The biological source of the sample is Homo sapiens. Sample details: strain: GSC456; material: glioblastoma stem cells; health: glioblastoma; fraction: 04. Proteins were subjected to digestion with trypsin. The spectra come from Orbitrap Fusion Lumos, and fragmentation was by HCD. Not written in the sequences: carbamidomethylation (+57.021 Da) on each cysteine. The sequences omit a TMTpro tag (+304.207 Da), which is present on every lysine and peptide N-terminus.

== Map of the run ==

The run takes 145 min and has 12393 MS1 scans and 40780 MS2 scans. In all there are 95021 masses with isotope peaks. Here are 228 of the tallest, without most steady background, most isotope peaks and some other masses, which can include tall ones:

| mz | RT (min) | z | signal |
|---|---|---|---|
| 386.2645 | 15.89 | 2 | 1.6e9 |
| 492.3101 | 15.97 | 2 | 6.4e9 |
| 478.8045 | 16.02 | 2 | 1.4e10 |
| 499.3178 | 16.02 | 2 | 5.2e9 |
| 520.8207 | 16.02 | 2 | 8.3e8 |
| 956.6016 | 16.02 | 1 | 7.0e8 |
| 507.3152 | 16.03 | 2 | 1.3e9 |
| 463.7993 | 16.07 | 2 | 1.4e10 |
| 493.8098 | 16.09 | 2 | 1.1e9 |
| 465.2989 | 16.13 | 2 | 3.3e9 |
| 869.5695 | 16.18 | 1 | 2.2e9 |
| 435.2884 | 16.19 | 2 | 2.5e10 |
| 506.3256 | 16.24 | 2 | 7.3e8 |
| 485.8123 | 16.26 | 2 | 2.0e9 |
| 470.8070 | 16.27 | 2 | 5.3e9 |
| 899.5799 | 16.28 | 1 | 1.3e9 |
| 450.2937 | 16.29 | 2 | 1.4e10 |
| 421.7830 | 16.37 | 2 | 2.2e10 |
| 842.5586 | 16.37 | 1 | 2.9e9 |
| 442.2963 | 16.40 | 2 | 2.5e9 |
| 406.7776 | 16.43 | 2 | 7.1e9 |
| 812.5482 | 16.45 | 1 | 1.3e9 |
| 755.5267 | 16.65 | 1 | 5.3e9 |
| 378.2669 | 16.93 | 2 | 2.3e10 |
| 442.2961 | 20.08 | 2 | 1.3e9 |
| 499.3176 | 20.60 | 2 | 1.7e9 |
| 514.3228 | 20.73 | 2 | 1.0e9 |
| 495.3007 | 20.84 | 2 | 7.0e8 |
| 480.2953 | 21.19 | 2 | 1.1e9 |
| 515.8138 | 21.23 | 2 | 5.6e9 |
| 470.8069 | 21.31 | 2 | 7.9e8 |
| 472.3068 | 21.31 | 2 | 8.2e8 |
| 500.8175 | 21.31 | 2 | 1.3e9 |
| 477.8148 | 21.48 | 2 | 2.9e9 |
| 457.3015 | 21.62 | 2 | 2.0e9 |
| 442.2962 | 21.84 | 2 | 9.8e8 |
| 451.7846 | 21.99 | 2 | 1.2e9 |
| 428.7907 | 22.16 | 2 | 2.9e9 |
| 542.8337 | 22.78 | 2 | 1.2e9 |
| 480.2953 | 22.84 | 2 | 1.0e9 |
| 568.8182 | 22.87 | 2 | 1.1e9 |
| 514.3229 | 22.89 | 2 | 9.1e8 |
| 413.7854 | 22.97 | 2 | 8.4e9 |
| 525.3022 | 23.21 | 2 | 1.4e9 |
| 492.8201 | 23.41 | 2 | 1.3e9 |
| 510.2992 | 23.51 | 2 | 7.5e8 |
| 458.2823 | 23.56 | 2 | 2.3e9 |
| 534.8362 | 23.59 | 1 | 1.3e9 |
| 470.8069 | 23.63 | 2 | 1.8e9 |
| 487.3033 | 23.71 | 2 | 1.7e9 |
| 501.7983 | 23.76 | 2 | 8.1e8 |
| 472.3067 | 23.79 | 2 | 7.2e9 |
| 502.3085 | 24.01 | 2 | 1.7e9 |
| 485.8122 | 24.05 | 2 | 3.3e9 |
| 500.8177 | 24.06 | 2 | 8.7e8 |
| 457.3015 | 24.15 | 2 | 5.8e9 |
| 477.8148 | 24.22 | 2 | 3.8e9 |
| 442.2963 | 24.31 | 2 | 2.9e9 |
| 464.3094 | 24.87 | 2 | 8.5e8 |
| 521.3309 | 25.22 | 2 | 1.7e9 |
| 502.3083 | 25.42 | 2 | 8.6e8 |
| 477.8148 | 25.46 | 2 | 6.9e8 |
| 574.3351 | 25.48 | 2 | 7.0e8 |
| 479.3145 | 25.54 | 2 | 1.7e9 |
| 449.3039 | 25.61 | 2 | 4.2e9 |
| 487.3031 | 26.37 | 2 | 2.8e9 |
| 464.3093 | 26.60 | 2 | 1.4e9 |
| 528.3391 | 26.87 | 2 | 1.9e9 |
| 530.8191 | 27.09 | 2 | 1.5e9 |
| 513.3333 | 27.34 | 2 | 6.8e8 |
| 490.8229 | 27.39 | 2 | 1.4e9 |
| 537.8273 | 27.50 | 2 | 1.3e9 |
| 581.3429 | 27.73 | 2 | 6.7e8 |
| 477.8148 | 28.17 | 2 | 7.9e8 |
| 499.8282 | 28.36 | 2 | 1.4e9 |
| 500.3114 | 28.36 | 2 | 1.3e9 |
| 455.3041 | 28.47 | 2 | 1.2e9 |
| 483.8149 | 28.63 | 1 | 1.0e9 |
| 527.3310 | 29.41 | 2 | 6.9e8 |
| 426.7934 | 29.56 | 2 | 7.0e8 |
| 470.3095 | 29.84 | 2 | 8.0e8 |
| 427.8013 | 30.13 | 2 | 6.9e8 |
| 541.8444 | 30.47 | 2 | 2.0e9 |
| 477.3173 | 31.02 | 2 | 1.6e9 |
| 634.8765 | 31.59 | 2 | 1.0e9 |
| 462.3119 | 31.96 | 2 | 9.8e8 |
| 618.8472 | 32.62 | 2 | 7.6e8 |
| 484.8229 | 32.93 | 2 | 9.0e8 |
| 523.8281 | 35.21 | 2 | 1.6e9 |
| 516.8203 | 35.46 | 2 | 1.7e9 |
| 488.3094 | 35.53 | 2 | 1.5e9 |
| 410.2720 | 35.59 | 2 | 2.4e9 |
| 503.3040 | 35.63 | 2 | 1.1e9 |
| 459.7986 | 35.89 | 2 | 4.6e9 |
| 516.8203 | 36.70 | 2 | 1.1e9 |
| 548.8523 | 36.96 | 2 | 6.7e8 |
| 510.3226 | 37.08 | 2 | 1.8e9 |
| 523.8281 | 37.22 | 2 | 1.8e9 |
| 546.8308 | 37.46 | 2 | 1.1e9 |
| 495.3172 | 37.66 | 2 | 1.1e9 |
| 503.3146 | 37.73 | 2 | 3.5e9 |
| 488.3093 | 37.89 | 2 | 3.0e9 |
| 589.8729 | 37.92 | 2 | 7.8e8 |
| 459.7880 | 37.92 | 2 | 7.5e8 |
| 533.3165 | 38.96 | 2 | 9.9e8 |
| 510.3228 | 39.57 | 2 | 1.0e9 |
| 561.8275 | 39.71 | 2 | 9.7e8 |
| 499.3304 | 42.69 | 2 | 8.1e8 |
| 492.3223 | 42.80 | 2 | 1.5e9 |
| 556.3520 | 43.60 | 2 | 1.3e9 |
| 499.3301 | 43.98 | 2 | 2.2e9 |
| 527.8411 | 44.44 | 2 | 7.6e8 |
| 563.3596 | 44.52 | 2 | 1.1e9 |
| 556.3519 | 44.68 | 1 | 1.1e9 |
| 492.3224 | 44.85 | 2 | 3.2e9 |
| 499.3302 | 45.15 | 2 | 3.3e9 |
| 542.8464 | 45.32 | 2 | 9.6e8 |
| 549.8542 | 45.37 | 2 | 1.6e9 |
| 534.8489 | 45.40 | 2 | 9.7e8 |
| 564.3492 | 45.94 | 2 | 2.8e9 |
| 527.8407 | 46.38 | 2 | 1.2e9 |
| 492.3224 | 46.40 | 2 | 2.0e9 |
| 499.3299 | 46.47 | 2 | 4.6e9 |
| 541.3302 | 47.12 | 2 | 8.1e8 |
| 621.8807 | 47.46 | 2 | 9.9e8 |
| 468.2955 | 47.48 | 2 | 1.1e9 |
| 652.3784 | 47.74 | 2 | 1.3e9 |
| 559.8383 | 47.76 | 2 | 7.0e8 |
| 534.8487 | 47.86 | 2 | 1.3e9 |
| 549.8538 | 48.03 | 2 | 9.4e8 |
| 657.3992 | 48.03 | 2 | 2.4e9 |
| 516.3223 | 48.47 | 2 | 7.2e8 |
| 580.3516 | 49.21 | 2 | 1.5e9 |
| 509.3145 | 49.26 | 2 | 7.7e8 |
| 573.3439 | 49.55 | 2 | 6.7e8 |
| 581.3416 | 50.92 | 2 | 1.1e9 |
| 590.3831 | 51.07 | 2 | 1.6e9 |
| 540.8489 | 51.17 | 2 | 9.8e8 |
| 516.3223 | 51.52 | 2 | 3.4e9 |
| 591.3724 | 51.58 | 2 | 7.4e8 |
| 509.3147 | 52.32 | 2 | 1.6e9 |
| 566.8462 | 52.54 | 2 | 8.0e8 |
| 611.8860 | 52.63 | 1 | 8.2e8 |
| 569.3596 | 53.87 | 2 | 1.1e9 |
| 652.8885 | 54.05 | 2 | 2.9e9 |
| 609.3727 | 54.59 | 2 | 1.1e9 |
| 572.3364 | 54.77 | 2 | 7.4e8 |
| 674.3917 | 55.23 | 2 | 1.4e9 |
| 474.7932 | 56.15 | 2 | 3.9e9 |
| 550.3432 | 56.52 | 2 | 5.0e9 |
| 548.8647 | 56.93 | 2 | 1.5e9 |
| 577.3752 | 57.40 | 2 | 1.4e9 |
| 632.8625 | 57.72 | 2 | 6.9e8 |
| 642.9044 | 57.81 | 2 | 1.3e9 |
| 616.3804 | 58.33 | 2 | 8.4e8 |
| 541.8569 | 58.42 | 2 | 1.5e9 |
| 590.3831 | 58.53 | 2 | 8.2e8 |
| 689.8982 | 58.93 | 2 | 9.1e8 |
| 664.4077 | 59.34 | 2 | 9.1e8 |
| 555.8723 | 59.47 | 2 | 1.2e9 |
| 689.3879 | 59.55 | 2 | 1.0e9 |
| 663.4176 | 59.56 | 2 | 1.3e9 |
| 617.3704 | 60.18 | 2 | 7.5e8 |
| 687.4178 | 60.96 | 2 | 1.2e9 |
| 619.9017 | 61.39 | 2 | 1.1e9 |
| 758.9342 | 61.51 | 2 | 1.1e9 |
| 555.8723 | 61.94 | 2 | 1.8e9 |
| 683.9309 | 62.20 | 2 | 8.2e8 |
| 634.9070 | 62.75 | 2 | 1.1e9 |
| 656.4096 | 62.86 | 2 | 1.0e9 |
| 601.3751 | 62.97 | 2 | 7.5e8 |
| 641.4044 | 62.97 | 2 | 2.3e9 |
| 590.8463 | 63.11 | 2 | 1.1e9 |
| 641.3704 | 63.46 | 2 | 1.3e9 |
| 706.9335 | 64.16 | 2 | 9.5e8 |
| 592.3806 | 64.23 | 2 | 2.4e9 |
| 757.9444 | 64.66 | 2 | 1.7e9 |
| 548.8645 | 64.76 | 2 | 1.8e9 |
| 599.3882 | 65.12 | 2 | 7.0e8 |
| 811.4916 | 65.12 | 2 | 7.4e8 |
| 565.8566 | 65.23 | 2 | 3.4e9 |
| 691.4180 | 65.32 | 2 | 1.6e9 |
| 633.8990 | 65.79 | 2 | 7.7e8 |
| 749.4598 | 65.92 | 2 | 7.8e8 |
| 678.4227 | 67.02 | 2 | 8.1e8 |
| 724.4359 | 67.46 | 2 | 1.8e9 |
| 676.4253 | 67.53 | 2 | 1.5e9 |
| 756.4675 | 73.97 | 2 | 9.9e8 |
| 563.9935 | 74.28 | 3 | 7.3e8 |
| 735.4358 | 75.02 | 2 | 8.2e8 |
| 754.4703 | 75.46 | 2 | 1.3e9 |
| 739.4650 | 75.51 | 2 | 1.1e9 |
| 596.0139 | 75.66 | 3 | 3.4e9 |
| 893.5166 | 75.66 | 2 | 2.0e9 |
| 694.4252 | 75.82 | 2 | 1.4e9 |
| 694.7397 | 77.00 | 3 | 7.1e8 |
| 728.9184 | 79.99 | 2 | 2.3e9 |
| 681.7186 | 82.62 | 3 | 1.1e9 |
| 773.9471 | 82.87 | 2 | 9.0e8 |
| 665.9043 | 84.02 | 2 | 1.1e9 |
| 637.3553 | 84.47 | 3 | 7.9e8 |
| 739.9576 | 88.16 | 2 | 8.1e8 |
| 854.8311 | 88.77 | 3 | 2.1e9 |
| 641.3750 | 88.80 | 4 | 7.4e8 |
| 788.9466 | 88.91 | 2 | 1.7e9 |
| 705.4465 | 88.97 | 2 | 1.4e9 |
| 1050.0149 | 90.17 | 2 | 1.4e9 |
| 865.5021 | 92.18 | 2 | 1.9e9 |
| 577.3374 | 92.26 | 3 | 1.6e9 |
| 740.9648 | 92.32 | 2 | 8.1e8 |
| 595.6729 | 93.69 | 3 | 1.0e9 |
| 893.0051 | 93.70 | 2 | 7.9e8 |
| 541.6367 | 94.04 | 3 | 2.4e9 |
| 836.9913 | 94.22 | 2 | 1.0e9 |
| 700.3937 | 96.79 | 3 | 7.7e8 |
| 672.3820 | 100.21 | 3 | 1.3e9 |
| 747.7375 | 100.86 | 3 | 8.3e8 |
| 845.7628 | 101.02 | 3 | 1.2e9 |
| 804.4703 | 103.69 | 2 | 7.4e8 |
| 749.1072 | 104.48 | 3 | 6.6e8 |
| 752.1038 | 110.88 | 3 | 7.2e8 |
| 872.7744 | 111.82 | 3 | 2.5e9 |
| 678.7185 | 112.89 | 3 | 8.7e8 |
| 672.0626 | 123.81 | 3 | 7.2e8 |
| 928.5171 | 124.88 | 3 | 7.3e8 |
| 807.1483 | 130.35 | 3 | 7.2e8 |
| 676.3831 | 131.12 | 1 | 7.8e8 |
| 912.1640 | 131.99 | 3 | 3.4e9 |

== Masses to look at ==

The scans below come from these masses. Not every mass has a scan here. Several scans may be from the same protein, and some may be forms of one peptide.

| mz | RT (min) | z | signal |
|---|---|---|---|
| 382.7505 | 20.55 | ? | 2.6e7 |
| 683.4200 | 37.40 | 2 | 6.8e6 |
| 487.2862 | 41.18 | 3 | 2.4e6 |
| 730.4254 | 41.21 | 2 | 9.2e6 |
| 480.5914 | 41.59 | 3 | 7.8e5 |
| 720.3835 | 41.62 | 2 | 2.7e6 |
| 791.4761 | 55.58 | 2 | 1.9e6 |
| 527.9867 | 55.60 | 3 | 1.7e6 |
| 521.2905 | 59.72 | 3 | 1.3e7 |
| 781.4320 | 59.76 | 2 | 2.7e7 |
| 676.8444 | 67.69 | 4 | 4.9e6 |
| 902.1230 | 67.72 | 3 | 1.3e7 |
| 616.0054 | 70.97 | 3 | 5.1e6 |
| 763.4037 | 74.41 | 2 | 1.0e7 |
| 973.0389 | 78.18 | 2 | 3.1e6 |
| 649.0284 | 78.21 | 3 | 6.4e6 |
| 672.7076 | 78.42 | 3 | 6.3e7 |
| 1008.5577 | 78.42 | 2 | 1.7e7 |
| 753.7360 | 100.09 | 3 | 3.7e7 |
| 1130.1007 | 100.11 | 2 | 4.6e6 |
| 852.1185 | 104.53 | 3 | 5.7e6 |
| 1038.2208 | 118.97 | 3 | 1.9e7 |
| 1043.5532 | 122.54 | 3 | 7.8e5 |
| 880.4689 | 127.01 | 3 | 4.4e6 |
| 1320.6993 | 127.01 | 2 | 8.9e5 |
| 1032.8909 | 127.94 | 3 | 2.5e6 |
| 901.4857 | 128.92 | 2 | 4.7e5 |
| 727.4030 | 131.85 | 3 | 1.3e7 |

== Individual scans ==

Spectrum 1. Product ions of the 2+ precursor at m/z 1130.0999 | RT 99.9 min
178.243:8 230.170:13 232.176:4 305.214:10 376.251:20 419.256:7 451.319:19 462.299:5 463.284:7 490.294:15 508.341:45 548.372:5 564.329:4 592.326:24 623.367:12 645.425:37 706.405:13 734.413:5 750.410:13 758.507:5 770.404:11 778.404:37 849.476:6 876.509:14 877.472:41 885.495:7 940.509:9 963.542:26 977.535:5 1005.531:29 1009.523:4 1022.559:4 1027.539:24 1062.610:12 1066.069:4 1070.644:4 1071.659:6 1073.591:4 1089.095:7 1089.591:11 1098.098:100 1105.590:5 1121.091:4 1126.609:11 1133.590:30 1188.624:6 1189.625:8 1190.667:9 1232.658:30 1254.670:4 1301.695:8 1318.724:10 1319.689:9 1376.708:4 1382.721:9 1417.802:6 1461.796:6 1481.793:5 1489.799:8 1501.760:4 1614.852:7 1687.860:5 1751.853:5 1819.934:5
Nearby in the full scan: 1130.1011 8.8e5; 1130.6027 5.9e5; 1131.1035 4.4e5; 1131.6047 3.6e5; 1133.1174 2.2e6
Fragment annotation: 451.319: y1 +K; 508.341: y2 +G; 623.367: y3 +D; 770.404: y4 +M(ox); 940.509: y6 +GL; 1027.539: y7 +S; 1126.609: y8 +V; 1254.670: y9 +Q; 1382.721: y10 +Q; 1481.793: y11 +V; 376.251: b1 +A; 463.284: b2 +S; 592.326: b3 +E; 778.404: b4 +W; 877.472: b5 +V; 1005.531: b6 +Q; 1133.590: b7 +Q; 1232.658: b8 +V; 1319.689: b9 +S; 1376.708: b10 +G; 1489.799: b11 +L; 1751.853: b13 +M(ox)D; 706.405: y4-CH4SO; 876.509: y6-CH4SO; 963.542: y7-CH4SO; 1009.523: y7-H2O; 1062.610: y8-CH4SO; 1190.667: y9-CH4SO; 1318.724: y10-CH4SO; 1417.802: y11-CH4SO; 1687.860: b13-CH4SO; 564.329: a3; 750.410: a4; 849.476: a5; 977.535: a6; 1105.590: a7; 1461.796: a11; 1098.098: prec-CH4SO^2; 1121.091: prec-H2O^2; 305.214: tag ion
Best match: ASEWVQQVSGLM(ox)DGK [confident, 99%]

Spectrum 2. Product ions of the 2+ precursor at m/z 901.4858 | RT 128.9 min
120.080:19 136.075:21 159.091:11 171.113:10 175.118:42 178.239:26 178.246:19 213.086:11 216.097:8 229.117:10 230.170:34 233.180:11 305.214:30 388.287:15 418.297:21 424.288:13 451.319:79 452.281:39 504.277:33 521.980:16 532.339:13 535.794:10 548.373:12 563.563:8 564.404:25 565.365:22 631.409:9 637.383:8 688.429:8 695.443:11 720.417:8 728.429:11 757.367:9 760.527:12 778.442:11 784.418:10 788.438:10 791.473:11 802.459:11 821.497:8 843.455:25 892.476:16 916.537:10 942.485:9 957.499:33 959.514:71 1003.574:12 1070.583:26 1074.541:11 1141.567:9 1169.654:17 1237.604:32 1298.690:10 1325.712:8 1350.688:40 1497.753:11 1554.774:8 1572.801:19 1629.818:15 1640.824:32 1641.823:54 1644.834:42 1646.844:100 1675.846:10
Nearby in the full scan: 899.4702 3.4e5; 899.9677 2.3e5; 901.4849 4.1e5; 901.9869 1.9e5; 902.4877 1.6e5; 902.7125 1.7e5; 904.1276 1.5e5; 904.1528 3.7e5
Fragment annotation: 175.118: y1 +R; 504.277: y4 +SLE; 959.514: y8; 1074.541: y9 +D; 1237.604: y10 +Y; 1350.688: y11 +L; 452.281: b1 +F; 565.365: b2 +L; 728.429: b3 +Y; 843.455: b4 +D; 957.499: b5 +N; 1070.583: b6 +L; 1169.654: b7 +V; 1298.690: b8 +E; 942.485: y8-NH3; 424.288: a1; 892.476: prec-H2O^2; 120.080: imm. F; 136.075: imm. Y; 305.214: tag ion
Best match: FLYDNLVESLER [confident, 99%]

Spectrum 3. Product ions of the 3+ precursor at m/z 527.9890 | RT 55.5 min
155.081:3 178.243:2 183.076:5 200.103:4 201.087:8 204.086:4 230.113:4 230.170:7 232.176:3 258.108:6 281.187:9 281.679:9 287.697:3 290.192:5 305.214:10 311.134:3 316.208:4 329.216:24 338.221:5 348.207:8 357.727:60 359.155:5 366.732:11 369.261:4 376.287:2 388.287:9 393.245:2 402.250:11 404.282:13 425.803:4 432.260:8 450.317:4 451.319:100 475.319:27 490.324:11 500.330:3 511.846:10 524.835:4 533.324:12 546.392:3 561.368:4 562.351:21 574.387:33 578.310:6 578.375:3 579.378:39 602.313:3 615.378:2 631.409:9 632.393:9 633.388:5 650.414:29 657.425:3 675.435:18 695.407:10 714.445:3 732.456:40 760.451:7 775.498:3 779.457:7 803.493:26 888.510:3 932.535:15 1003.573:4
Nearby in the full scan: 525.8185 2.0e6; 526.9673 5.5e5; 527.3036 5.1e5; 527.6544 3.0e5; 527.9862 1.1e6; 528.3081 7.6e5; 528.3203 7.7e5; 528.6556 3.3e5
Fragment annotation: 451.319: y1 +K; 579.378: y2 +Q; 290.192: y2^2; 650.414: y3 +A; 779.457: y4 +E; 404.282: b1 +V; 475.319: b2 +A; 574.387: b3 +V; 675.435: b4 +T; 732.456: b5 +G; 803.493: b6 +A; 932.535: b7 +E; 1003.573: b8 +A; 561.368: y2-H2O; 562.351: y2-NH3; 281.679: y2-NH3^2; 633.388: y3-NH3; 657.425: b4-H2O; 714.445: b5-H2O; 376.287: a1; 546.392: a3; 775.498: a6; 183.076: AE-H2O internal; 200.103: AQ internal; 201.087: AE internal; 230.113: TGA internal; 258.108: GAE internal; 359.155: TGAE internal; 305.214: tag ion
Best match: VAVTGAEAQK [confident, 99%]

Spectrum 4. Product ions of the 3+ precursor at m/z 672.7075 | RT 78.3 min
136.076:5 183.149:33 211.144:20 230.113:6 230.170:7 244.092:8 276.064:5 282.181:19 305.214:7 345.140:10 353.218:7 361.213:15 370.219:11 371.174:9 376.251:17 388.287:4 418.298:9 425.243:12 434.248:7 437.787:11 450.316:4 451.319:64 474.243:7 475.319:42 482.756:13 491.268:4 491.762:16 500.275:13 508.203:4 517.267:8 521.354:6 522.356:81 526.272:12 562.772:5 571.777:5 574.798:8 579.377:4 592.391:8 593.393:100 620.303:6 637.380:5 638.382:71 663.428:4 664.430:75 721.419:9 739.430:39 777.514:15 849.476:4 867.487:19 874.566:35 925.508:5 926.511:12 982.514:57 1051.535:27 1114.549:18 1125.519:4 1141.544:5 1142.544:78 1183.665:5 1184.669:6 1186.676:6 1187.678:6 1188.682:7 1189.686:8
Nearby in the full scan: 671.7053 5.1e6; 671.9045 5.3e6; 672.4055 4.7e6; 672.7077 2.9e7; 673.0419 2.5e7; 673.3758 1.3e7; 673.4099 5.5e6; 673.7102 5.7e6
Fragment annotation: 451.319: y1 +K; 522.356: y2 +A; 593.393: y3 +A; 664.430: y4 +A; 777.514: y5 +L; 874.566: y6 +P; 437.787: y6^2; 376.251: b1 +A; 475.319: b2 +V; 638.382: b3 +Y; 739.430: b4 +T; 867.487: b5 +Q; 982.514: b6 +D; 1142.544: b7 +C; 721.419: b4-H2O; 849.476: b5-H2O; 1125.519: b7-NH3; 1114.549: a7; 183.149: PL-CO internal; 211.144: PL internal; 230.113: TQ internal; 244.092: QD internal; 276.064: DC internal; 282.181: PLA internal; 345.140: TQD internal; 353.218: PLAA internal; 371.174: CPL internal; 508.203: YTQD internal; 136.076: imm. Y; 305.214: tag ion
Best match: AVYTQDCPLAAAK [confident, 99%]

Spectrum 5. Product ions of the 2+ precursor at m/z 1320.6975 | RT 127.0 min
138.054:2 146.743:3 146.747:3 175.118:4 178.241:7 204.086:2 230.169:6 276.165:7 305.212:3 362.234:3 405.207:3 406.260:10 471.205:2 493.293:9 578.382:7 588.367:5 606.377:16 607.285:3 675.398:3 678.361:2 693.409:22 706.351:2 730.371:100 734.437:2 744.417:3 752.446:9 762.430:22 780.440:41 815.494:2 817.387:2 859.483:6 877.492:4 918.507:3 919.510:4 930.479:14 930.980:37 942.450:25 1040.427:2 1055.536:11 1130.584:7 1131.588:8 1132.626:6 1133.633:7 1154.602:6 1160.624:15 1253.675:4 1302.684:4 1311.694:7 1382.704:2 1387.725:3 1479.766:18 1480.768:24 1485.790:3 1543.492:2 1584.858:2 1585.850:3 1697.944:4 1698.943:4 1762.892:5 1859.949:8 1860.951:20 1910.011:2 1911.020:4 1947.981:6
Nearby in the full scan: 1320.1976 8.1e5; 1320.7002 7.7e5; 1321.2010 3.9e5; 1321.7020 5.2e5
Fragment annotation: 175.118: y1 +R; 276.165: y2 +T; 405.207: y3 +E; 730.371: y6 +PVE; 942.450: y8 +PD; 1055.536: y9 +L; 1154.602: y10 +V; 1253.675: y11 +V; 1382.704: y12 +E; 1479.766: y13 +P; 1762.892: y15 +PW; 1859.949: y16 +P; 930.479: y16^2; 406.260: b1 +T; 493.293: b2 +S; 606.377: b3 +L; 693.409: b4 +S; 780.440: b5 +S; 877.492: b6 +P; 1160.624: b8 +PW; 1485.790: b11 +PEV; 1584.858: b12 +V; 1697.944: b13 +L; 1910.011: b15 +PD; 588.367: b3-H2O; 675.398: b4-H2O; 762.430: b5-H2O; 859.483: b6-H2O; 578.382: a3; 752.446: a5; 1132.626: a8; 607.285: PPWPE internal; 706.351: PPWPEV internal; 305.212: tag ion; 930.980: y16^2+i; 1133.633: a8+i; 1480.768: y13+i; 1585.850: b12+i; 1698.943: b13+i; 1860.951: y16+i; 1911.020: b15+i
Best match: TSLSSPPWPEVVLPDPVEETR isolated at M+1 [confident, 99%]

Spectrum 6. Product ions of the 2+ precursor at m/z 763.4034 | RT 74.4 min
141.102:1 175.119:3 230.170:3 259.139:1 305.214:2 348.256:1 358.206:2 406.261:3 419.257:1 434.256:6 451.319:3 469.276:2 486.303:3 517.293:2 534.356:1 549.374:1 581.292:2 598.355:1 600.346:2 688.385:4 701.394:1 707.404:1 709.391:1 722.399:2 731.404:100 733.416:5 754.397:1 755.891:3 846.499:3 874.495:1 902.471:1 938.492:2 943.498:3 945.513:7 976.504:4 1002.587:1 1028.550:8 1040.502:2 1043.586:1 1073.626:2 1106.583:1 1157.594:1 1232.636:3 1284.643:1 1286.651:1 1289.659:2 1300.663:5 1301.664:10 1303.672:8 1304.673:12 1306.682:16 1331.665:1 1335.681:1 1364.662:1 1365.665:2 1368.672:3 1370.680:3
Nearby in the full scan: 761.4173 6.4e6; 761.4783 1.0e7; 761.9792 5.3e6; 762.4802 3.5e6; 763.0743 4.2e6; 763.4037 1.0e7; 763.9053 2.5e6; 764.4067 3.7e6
Fragment annotation: 175.119: y1 +R; 486.303: y4 +PLT; 600.346: y5 +N; 701.394: y6 +T; 945.513: y8 +PF; 434.256: b1 +E; 581.292: b2 +M(ox); 1040.502: b6; 259.139: y2-NH3; 469.276: y4-NH3; 1028.550: y9-CH4SO; 517.293: b2-CH4SO; 976.504: b6-CH4SO; 1232.636: b8-H2O; 406.261: a1; 731.404: prec-CH4SO^2; 754.397: prec-H2O^2; 305.214: tag ion
Best match: EM(ox)PFTNPLTR [probable, 90%]

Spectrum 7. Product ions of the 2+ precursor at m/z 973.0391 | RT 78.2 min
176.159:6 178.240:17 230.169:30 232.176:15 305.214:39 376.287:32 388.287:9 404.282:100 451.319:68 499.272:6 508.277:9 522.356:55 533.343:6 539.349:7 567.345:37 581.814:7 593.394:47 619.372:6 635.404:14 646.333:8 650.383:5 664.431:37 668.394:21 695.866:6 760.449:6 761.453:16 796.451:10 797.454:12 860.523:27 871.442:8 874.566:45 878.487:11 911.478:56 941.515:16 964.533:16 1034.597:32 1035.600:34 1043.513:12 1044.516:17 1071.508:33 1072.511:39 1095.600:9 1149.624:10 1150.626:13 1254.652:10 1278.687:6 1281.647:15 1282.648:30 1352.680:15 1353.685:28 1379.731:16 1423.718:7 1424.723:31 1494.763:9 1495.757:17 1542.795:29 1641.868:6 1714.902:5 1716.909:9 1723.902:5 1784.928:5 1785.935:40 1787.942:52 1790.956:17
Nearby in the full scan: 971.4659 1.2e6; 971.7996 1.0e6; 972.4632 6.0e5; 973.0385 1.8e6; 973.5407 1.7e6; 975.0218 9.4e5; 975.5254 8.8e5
Against scan 4, this peptide measures about 71.04 Da lighter. Recurring here: that scan's y1, y2, y3, y4 and y6. Shifted by that mass: that scan's b2 to 404.282 (b1 here), b3 to 567.345 (b2 here), b4 to 668.394 (b3 here), b5 to 796.451 (b4 here), b6 to 911.478 (b5 here).
Fragment annotation: 451.319: y1 +K; 522.356: y2 +A; 593.394: y3 +A; 664.431: y4 +A; 874.566: y6 +PL; 1034.597: y7 +C; 1149.624: y8 +D; 404.282: b1 +V; 567.345: b2 +Y; 668.394: b3 +T; 796.451: b4 +Q; 911.478: b5 +D; 1071.508: b6 +C; 1281.647: b8 +PL; 1352.680: b9 +A; 1423.718: b10 +A; 1494.763: b11 +A; 650.383: b3-H2O; 376.287: a1; 539.349: a2; 1043.513: a6; 305.214: tag ion; 1035.600: y7+i; 1072.511: b6+i; 1150.626: y8+i
Best match: VYTQDCPLAAAK [confident, 99%]

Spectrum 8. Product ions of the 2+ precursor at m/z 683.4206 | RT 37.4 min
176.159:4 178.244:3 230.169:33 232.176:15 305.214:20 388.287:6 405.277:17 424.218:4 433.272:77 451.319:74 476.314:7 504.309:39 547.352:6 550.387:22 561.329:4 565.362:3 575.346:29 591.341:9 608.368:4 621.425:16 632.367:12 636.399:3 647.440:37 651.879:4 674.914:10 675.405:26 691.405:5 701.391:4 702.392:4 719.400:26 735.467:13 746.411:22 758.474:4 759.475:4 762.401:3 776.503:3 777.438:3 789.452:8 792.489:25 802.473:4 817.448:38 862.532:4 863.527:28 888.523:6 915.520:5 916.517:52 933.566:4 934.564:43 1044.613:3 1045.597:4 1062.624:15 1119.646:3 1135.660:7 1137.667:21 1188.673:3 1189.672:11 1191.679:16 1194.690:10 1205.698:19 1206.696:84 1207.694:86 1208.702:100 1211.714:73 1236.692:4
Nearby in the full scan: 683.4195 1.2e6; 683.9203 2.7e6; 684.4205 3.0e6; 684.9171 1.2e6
Fragment annotation: 451.319: y1 +K; 550.387: y2 +V; 647.440: y3 +P; 862.532: y5 +SQ; 933.566: y6 +A; 433.272: b1 +Q; 504.309: b2 +A; 591.341: b3 +S; 719.400: b4 +Q; 915.520: b6 +PV; 758.474: y4-NH3; 701.391: b4-H2O; 405.277: a1; 476.314: a2; 691.405: a4; 305.214: tag ion
Best match: QASQPVK [confident, 99%]

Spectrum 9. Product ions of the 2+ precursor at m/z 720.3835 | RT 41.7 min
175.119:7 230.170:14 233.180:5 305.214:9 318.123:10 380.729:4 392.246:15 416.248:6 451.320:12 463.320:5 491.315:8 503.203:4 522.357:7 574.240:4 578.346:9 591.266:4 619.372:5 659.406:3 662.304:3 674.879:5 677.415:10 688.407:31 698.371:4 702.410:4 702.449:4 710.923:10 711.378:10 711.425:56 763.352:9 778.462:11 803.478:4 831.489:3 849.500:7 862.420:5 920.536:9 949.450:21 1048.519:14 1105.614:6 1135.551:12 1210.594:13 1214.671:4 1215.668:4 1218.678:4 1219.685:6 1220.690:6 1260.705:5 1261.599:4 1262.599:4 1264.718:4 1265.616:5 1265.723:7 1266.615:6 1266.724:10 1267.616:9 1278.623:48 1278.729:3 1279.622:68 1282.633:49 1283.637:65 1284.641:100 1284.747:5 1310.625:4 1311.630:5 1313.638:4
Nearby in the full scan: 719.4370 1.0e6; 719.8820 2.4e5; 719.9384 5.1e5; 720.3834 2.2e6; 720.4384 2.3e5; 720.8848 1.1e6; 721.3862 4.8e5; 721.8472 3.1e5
Fragment annotation: 175.119: y1 +R; 591.266: y5; 662.304: y6 +A; 763.352: y7 +T; 862.420: y8 +V; 949.450: y9 +S; 1048.519: y10 +V; 392.246: b1 +S; 491.315: b2 +V; 578.346: b3 +S; 677.415: b4 +V; 778.462: b5 +T; 849.500: b6 +A; 920.536: b7 +A; 1105.614: b9 +GQ; 318.123: y2-NH3; 503.203: y4-NH3; 574.240: y5-NH3; 659.406: b4-H2O; 831.489: b6-H2O; 463.320: a2; 711.378: prec-H2O^2; 305.214: tag ion
Best match: SVSVTAAGQCR [confident, 99%]

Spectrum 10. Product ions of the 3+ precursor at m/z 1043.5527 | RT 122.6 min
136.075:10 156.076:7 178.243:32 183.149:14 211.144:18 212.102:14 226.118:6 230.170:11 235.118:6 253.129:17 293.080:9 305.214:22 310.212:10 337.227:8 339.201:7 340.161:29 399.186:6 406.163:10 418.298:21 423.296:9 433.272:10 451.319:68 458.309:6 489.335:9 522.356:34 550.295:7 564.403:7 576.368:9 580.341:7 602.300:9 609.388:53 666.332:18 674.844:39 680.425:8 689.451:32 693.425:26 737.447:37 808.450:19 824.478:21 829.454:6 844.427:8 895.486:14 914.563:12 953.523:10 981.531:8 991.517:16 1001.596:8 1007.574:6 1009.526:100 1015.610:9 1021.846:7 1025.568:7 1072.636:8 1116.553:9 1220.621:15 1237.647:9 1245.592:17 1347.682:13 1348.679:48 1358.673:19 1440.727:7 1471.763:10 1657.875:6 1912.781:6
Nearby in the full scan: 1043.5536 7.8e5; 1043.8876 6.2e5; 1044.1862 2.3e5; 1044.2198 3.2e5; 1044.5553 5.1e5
Fragment annotation: 451.319: y1 +K; 522.356: y2 +A; 609.388: y3 +S; 680.425: y4 +A; 737.447: y5 +G; 824.478: y6 +S; 953.523: y7 +E; 1116.553: y8 +M(diox); 1245.592: y9 +E; 1358.673: y10 +L; 1471.763: y11 +I; 433.272: b1 +Q; 580.341: b2 +F; 693.425: b3 +I; 808.450: b4 +D; 895.486: b5 +S; 1009.526: b6 +N; 1220.621: b8 +PN; 1348.679: b9 +Q; 1657.875: b12 +PLV; 991.517: b6-H2O; 981.531: a6; 183.149: PL-CO internal; 211.144: PL internal; 212.102: NP internal; 226.118: QP internal; 293.080: EM(diox) internal; 310.212: PLV internal; 339.201: QPL internal; 340.161: PNQ internal; 406.163: LEM(diox) internal; 423.296: PLVI internal; 550.295: PNQPL internal; 305.214: tag ion
Best match: QFIDSNPNQPLVILEM(diox)ESGASAK [probable, 90%]

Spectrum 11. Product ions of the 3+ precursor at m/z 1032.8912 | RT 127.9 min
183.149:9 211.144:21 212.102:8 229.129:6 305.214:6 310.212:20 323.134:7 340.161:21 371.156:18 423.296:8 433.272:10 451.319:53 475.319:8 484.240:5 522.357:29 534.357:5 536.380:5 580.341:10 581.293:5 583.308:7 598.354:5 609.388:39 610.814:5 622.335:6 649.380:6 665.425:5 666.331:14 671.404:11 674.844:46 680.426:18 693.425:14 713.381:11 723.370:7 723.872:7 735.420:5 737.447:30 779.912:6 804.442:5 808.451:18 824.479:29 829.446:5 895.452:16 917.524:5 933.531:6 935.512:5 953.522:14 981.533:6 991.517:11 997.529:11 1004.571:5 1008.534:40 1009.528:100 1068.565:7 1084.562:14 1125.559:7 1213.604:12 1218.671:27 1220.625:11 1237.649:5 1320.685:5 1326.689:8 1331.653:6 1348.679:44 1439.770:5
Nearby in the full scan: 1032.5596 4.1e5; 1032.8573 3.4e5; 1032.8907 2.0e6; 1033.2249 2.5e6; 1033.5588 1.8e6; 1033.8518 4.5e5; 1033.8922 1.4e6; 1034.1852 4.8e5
Compared with scan 10, the neutral mass is about 31.98 Da lighter. The peaks in common include scan 10's b9, y1, y2, y3, y4, y5, y6 and y7. Moved by the same mass: scan 10's y8 to 1084.562, y9 to 1213.604, y10 to 1326.689, y11 to 1439.770.
Fragment annotation: 451.319: y1 +K; 522.357: y2 +A; 609.388: y3 +S; 680.426: y4 +A; 737.447: y5 +G; 824.479: y6 +S; 953.522: y7 +E; 1084.562: y8 +M; 1213.604: y9 +E; 1326.689: y10 +L; 1439.770: y11 +I; 433.272: b1 +Q; 580.341: b2 +F; 693.425: b3 +I; 808.451: b4 +D; 1009.528: b6 +SN; 1220.625: b8 +PN; 1348.679: b9 +Q; 935.512: y7-H2O; 991.517: b6-H2O; 1331.653: b9-NH3; 665.425: a3; 981.533: a6; 1320.685: a9; 183.149: PL-CO internal; 211.144: PL internal; 212.102: NP internal; 310.212: PLV internal; 340.161: PNQ internal; 423.296: PLVI internal; 536.380: PLVIL internal; 305.214: tag ion
Best match: QFIDSNPNQPLVILEMESGASAK [confident, 99%]

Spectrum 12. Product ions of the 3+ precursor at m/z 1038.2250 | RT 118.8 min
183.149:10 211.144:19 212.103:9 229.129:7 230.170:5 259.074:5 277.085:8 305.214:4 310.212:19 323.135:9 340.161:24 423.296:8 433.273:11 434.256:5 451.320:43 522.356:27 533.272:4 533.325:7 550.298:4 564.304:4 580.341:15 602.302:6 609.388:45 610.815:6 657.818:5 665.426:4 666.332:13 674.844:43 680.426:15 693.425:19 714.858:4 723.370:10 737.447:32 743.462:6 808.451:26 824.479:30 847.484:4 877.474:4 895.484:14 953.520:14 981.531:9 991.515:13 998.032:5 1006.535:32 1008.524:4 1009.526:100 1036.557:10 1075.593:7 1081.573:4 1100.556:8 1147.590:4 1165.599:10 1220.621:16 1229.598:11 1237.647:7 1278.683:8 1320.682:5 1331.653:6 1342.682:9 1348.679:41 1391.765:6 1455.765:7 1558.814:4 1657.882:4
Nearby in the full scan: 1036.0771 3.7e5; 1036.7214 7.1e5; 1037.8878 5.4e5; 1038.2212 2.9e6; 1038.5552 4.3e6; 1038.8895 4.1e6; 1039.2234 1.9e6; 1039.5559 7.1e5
Relative to scan 11, the neutral mass is about 16.00 Da heavier. The peaks in common include scan 11's b9, y1, y2, y3, y4, y5, y6 and y7. Shifted by that mass: scan 11's y8 to 1100.556, y9 to 1229.598, y10 to 1342.682, y11 to 1455.765.
Fragment annotation: 451.320: y1 +K; 522.356: y2 +A; 609.388: y3 +S; 680.426: y4 +A; 737.447: y5 +G; 824.479: y6 +S; 953.520: y7 +E; 1100.556: y8 +M(ox); 1229.598: y9 +E; 1342.682: y10 +L; 1455.765: y11 +I; 433.273: b1 +Q; 580.341: b2 +F; 693.425: b3 +I; 808.451: b4 +D; 895.484: b5 +S; 1009.526: b6 +N; 1220.621: b8 +PN; 1348.679: b9 +Q; 1558.814: b11 +PL; 1657.882: b12 +V; 1036.557: y8-CH4SO; 1165.599: y9-CH4SO; 1278.683: y10-CH4SO; 1391.765: y11-CH4SO; 877.474: b5-H2O; 991.515: b6-H2O; 1331.653: b9-NH3; 665.426: a3; 981.531: a6; 1320.682: a9; 183.149: PL-CO internal; 211.144: PL internal; 212.103: NP internal; 259.074: EM(ox)-H2O internal; 277.085: EM(ox) internal; 310.212: PLV internal; 340.161: PNQ internal; 423.296: PLVI internal; 550.298: PNQPL internal; 305.214: tag ion
Best match: QFIDSNPNQPLVILEM(ox)ESGASAK [confident, 99%]

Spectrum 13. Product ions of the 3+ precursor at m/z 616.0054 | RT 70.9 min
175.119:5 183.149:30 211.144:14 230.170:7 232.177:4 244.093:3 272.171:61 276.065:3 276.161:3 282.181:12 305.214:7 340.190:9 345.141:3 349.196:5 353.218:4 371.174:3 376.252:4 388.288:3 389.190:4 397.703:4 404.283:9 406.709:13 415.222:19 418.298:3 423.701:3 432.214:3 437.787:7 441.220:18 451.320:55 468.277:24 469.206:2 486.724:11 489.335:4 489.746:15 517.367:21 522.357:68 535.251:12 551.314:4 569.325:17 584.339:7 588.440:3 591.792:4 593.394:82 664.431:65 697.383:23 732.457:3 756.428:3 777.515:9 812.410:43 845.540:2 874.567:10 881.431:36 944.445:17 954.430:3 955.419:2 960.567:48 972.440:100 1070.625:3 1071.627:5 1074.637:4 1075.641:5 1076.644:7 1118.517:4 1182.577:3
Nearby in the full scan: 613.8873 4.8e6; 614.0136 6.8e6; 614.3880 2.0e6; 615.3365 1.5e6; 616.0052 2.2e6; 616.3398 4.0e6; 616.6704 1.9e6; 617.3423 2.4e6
Against scan 7, the neutral mass is about 99.07 Da lighter. Shared peaks include that scan's y1, y2, y3, y4 and y6. Moved by the same mass: scan 7's b2 to 468.277 (b1 here), b3 to 569.325 (b2 here), b4 to 697.383 (b3 here), b5 to 812.410 (b4 here), b6 to 972.440 (b5 here).
Fragment annotation: 451.320: y1 +K; 522.357: y2 +A; 593.394: y3 +A; 664.431: y4 +A; 777.515: y5 +L; 874.567: y6 +P; 437.787: y6^2; 468.277: b1 +Y; 569.325: b2 +T; 697.383: b3 +Q; 812.410: b4 +D; 972.440: b5 +C; 1182.577: b7 +PL; 551.314: b2-H2O; 954.430: b5-H2O; 955.419: b5-NH3; 944.445: a5; 183.149: PL-CO internal; 211.144: PL internal; 244.093: QD internal; 276.065: DC internal; 282.181: PLA internal; 345.141: TQD internal; 353.218: PLAA internal; 371.174: CPL internal; 305.214: tag ion
Best match: YTQDCPLAAAK [confident, 99%]

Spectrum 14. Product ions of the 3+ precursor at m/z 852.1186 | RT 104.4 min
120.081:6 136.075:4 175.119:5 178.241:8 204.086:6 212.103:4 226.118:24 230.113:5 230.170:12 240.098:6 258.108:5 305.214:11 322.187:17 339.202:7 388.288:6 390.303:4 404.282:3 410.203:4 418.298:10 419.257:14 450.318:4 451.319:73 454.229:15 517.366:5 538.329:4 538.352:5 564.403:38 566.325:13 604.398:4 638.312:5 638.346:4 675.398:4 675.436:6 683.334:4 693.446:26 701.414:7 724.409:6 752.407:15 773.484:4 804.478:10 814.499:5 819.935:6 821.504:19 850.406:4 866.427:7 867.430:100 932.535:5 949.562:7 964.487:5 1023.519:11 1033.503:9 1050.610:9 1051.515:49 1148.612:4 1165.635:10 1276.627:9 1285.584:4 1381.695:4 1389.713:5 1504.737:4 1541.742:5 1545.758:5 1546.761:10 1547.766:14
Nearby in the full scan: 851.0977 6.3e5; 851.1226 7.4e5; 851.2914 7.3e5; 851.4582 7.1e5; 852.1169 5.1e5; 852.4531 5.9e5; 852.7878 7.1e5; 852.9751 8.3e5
Fragment annotation: 451.319: y1 +K; 564.403: y2 +I; 693.446: y3 +E; 821.504: y4 +Q; 949.562: y5 +Q; 1050.610: y6 +T; 1165.635: y7 +D; 419.257: b1 +N; 566.325: b2 +F; 752.407: b3 +W; 867.430: b4 +D; 964.487: b5 +P; 1051.515: b6 +S; 1276.627: b8 +PQ; 1389.713: b9 +L; 1504.737: b10 +D; 675.436: y3-H2O; 804.478: y4-NH3; 932.535: y5-NH3; 1148.612: y7-NH3; 850.406: b4-NH3; 1033.503: b6-H2O; 538.329: a2; 724.409: a3; 1023.519: a6; 212.103: TQ-H2O internal; 226.118: PQ internal; 230.113: TQ internal; 240.098: QE-H2O internal; 258.108: QE internal; 339.202: PQL internal; 410.203: PSPQ internal; 454.229: PQLD internal; 638.312: PSPQLD internal; 683.334: PQLDTQ internal; 120.081: imm. F; 305.214: tag ion
Best match: NFWDPSPQLDTQQEIK [confident, 99%]

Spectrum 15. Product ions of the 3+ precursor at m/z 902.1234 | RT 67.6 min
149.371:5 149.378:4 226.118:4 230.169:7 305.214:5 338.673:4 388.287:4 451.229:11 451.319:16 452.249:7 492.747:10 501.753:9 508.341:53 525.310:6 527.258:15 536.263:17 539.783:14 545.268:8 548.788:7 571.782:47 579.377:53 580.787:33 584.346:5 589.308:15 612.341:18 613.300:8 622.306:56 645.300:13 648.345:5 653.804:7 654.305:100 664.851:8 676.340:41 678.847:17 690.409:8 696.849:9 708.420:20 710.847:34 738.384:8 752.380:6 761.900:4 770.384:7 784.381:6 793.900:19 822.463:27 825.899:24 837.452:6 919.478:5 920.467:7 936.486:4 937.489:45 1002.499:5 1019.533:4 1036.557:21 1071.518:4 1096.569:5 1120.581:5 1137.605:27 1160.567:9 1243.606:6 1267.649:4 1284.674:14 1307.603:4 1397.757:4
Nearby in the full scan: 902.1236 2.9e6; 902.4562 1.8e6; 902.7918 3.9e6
Fragment annotation: 451.319: y1 +K; 508.341: y2 +G; 579.377: y3 +A; 708.420: y4 +E; 822.463: y5 +N; 937.489: y6 +D; 1036.557: y7 +V; 1137.605: y8 +T; 1284.674: y9 +F; 1397.757: y10 +L; 452.249: b1 +M(ox); 589.308: b2 +H; 676.340: b3 +S; 338.673: b3^2; 451.229: b5^2 +PQ; 1002.499: b6 +T; 501.753: b6^2; 545.268: b7^2 +S; 1160.567: b8 +A; 580.787: b8^2; 1307.603: b9 +M(ox); 654.305: b9^2; 710.847: b10^2 +L; 784.381: b11^2 +F; 690.409: y4-H2O; 919.478: y6-H2O; 920.467: y6-NH3; 1019.533: y7-NH3; 1120.581: y8-NH3; 1267.649: y9-NH3; 525.310: b2-CH4SO; 612.341: b3-CH4SO; 837.452: b5-CH4SO; 492.747: b6-H2O^2; 1071.518: b7-H2O; 536.263: b7-H2O^2; 1096.569: b8-CH4SO; 571.782: b8-H2O^2; 1243.606: b9-CH4SO; 645.300: b9-H2O^2; 825.899: b12-H2O^2; 648.345: a3; 226.118: PQ internal; 305.214: tag ion
Best match: M(ox)HSPQTSAM(ox)LFTVDNEAGK [confident, 99%]

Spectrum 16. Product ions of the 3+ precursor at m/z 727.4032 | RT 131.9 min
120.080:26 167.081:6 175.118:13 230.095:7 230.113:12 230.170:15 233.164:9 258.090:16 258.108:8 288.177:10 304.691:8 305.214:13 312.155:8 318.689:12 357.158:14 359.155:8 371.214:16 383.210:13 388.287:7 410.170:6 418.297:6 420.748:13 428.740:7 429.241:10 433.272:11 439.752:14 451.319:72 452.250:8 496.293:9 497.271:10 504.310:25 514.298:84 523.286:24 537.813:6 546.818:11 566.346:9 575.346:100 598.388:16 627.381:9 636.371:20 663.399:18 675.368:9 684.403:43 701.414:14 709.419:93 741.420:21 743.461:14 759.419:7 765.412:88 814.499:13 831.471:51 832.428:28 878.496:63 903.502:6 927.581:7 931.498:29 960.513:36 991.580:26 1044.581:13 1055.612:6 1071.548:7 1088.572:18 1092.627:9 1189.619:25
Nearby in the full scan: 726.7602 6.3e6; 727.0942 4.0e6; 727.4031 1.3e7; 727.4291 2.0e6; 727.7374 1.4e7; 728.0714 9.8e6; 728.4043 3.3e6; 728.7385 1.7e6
Fragment annotation: 175.118: y1 +R; 514.298: y4 +PIE; 627.381: y5 +I; 684.403: y6 +G; 831.471: y7 +F; 960.513: y8 +E; 1088.572: y9 +Q; 1189.619: y10 +T; 452.250: b1 +M(ox); 523.286: b2 +A; 636.371: b3 +L; 765.412: b4 +E; 878.496: b5 +L; 991.580: b6 +L; 1092.627: b7 +T; 497.271: y4-NH3; 1071.548: y9-NH3; 701.414: b4-CH4SO; 814.499: b5-CH4SO; 927.581: b6-CH4SO; 230.113: TQ internal; 258.108: QE internal; 359.155: TQE internal; 120.080: imm. F; 305.214: tag ion
Best match: M(ox)ALELLTQEFGIPIER [confident, 99%]

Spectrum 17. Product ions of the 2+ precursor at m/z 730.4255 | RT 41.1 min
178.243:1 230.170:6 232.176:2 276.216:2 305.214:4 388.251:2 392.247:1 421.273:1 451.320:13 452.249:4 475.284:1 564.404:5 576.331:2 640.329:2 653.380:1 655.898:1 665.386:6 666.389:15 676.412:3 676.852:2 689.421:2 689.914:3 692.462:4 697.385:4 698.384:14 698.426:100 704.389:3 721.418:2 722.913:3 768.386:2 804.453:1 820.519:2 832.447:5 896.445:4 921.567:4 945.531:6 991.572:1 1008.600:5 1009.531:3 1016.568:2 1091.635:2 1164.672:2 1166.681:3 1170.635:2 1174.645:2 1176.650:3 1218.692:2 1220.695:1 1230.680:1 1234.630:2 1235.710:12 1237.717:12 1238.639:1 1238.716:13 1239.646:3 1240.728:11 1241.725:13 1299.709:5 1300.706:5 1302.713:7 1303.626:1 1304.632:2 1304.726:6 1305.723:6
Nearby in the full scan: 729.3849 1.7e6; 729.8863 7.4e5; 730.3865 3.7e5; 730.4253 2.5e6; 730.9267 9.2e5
Fragment annotation: 451.320: y1 +K; 564.404: y2 +I; 692.462: y3 +Q; 820.519: y4 +Q; 921.567: y5 +T; 1008.600: y6 +S; 452.249: b1 +M(ox); 640.329: b3 +ST; 768.386: b4 +Q; 896.445: b5 +Q; 1009.531: b6 +I; 991.572: y6-NH3; 475.284: b2-CH4SO; 576.331: b3-CH4SO; 704.389: b4-CH4SO; 832.447: b5-CH4SO; 945.531: b6-CH4SO; 698.426: prec-CH4SO^2; 721.418: prec-H2O^2; 305.214: tag ion
Best match: M(ox)STQQIK [probable, 90%]

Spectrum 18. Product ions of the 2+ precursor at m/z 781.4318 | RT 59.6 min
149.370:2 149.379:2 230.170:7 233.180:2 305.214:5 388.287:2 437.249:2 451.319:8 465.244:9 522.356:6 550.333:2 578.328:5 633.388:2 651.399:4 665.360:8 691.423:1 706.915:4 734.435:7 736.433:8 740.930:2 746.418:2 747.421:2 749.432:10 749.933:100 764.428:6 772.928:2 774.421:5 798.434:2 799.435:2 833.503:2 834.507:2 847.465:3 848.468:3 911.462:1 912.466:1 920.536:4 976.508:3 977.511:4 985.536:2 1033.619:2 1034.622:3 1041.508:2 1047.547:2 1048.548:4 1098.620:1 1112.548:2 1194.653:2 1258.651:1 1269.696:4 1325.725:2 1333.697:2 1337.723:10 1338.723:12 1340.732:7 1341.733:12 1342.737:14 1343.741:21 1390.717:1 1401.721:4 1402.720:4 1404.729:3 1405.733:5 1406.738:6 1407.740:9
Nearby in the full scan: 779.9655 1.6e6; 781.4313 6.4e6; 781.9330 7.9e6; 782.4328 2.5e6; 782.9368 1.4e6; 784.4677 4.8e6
Fragment annotation: 451.319: y1 +K; 522.356: y2 +A; 651.399: y3 +E; 798.434: y4 +M(ox); 465.244: b1 +C; 578.328: b2 +L; 665.360: b3 +S; 764.428: b4 +V; 911.462: b5 +M(ox); 633.388: y3-H2O; 734.435: y4-CH4SO; 833.503: y5-CH4SO; 920.536: y6-CH4SO; 1033.619: y7-CH4SO; 746.418: b4-H2O; 847.465: b5-CH4SO; 976.508: b6-CH4SO; 1047.547: b7-CH4SO; 437.249: a1; 550.333: a2; 736.433: a4; 749.432: prec-CH4SO^2; 305.214: tag ion; 848.468: b5-CH4SO+i; 912.466: b5+i
Best match: CLSVM(ox)EAK [confident, 99%]

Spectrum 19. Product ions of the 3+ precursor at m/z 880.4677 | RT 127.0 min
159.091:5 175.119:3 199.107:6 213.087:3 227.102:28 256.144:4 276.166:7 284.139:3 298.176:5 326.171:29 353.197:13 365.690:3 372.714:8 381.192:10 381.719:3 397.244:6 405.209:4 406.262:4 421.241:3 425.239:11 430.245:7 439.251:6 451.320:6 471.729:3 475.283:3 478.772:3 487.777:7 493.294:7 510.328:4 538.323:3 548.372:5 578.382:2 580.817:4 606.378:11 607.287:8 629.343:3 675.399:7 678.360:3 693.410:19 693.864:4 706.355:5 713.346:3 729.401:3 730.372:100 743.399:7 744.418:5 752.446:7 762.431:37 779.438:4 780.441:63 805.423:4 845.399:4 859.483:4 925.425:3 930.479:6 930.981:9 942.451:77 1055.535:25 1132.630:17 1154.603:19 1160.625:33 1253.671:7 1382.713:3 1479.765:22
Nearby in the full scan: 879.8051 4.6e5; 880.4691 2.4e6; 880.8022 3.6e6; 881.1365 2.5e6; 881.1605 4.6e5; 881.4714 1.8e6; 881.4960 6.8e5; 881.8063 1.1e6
Fragment annotation: 175.119: y1 +R; 276.166: y2 +T; 405.209: y3 +E; 730.372: y6 +PVE; 365.690: y6^2; 845.399: y7 +D; 942.451: y8 +P; 471.729: y8^2; 1055.535: y9 +L; 1154.603: y10 +V; 1253.671: y11 +V; 1382.713: y12 +E; 1479.765: y13 +P; 930.479: y16^2 +PPW; 406.262: b1 +T; 493.294: b2 +S; 606.378: b3 +L; 693.410: b4 +S; 780.441: b5 +S; 1160.625: b8 +PPW; 713.346: y6-NH3; 925.425: y8-NH3; 475.283: b2-H2O; 675.399: b4-H2O; 762.431: b5-H2O; 859.483: b6-H2O; 578.382: a3; 752.446: a5; 1132.630: a8; 199.107: PE-CO internal; 213.087: PD internal; 227.102: PE internal; 256.144: PW-CO internal; 284.139: PW internal; 326.171: PEV internal; 381.192: PPW internal; 425.239: PEVV internal; 538.323: PEVVL internal; 607.287: PPWPE internal; 706.355: PPWPEV internal; 159.091: imm. W; 930.981: y16^2+i
Best match: TSLSSPPWPEVVLPDPVEETR [confident, 99%]

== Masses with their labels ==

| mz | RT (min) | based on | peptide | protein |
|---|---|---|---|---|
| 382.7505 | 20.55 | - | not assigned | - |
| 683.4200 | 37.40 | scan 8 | QASQPVK | WDR41 |
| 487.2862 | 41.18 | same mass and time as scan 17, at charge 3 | M(ox)STQQIK | AARS1 |
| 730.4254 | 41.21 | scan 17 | M(ox)STQQIK | AARS1 |
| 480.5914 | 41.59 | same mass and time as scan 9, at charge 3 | SVSVTAAGQCR | HIP1 |
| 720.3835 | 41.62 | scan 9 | SVSVTAAGQCR | HIP1 |
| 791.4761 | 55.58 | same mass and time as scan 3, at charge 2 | VAVTGAEAQK | AARS1 |
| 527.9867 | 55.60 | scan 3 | VAVTGAEAQK | AARS1 |
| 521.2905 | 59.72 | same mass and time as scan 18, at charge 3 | CLSVM(ox)EAK | AARS1 |
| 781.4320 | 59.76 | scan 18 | CLSVM(ox)EAK | AARS1 |
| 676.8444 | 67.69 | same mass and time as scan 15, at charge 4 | M(ox)HSPQTSAM(ox)LFTVDNEAGK | AARS1 |
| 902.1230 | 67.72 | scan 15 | M(ox)HSPQTSAM(ox)LFTVDNEAGK | AARS1 |
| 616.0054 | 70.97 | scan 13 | YTQDCPLAAAK | AARS1 |
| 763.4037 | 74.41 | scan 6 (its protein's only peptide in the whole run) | EM(ox)PFTNPLTR | ACAD10 (rests on one peptide) |
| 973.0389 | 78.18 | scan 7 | VYTQDCPLAAAK | AARS1 |
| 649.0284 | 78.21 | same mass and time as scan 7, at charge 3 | VYTQDCPLAAAK | AARS1 |
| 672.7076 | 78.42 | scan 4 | AVYTQDCPLAAAK | AARS1 |
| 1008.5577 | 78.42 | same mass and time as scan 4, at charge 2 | AVYTQDCPLAAAK | AARS1 |
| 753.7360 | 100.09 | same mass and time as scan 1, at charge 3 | ASEWVQQVSGLM(ox)DGK | AARS1 |
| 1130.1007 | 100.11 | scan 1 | ASEWVQQVSGLM(ox)DGK | AARS1 |
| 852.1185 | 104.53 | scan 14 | NFWDPSPQLDTQQEIK | WDR41 |
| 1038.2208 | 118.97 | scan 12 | QFIDSNPNQPLVILEM(ox)ESGASAK | AARS1 |
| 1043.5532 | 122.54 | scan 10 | QFIDSNPNQPLVILEM(diox)ESGASAK | AARS1 |
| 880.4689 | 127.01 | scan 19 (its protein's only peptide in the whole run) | TSLSSPPWPEVVLPDPVEETR | MRPL21 (rests on one peptide) |
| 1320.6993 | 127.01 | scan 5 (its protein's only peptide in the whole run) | TSLSSPPWPEVVLPDPVEETR isolated at M+1 | MRPL21 (rests on one peptide) |
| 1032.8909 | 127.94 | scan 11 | QFIDSNPNQPLVILEMESGASAK | AARS1 |
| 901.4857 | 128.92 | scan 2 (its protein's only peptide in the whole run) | FLYDNLVESLER | RAD54L2 (rests on one peptide) |
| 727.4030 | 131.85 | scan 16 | M(ox)ALELLTQEFGIPIER | AARS1 |

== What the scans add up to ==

- Scans 1, 3, 4, 7, 10, 11, 12, 13, 15, 16, 17 and 18: 10 peptides of Alanine--tRNA ligase, cytoplasmic (AARS1, P49588). These scans cover residues 117-132, 644-650, 665-677, 753-762, 773-780, 847-869, 880-898 and 916-930 of its 968 residues.
- Scans 8 and 14: 2 peptides of WD repeat-containing protein 41 (WDR41, Q9HAD4). These scans cover residues 261-276 and 378-384 of its 459 residues.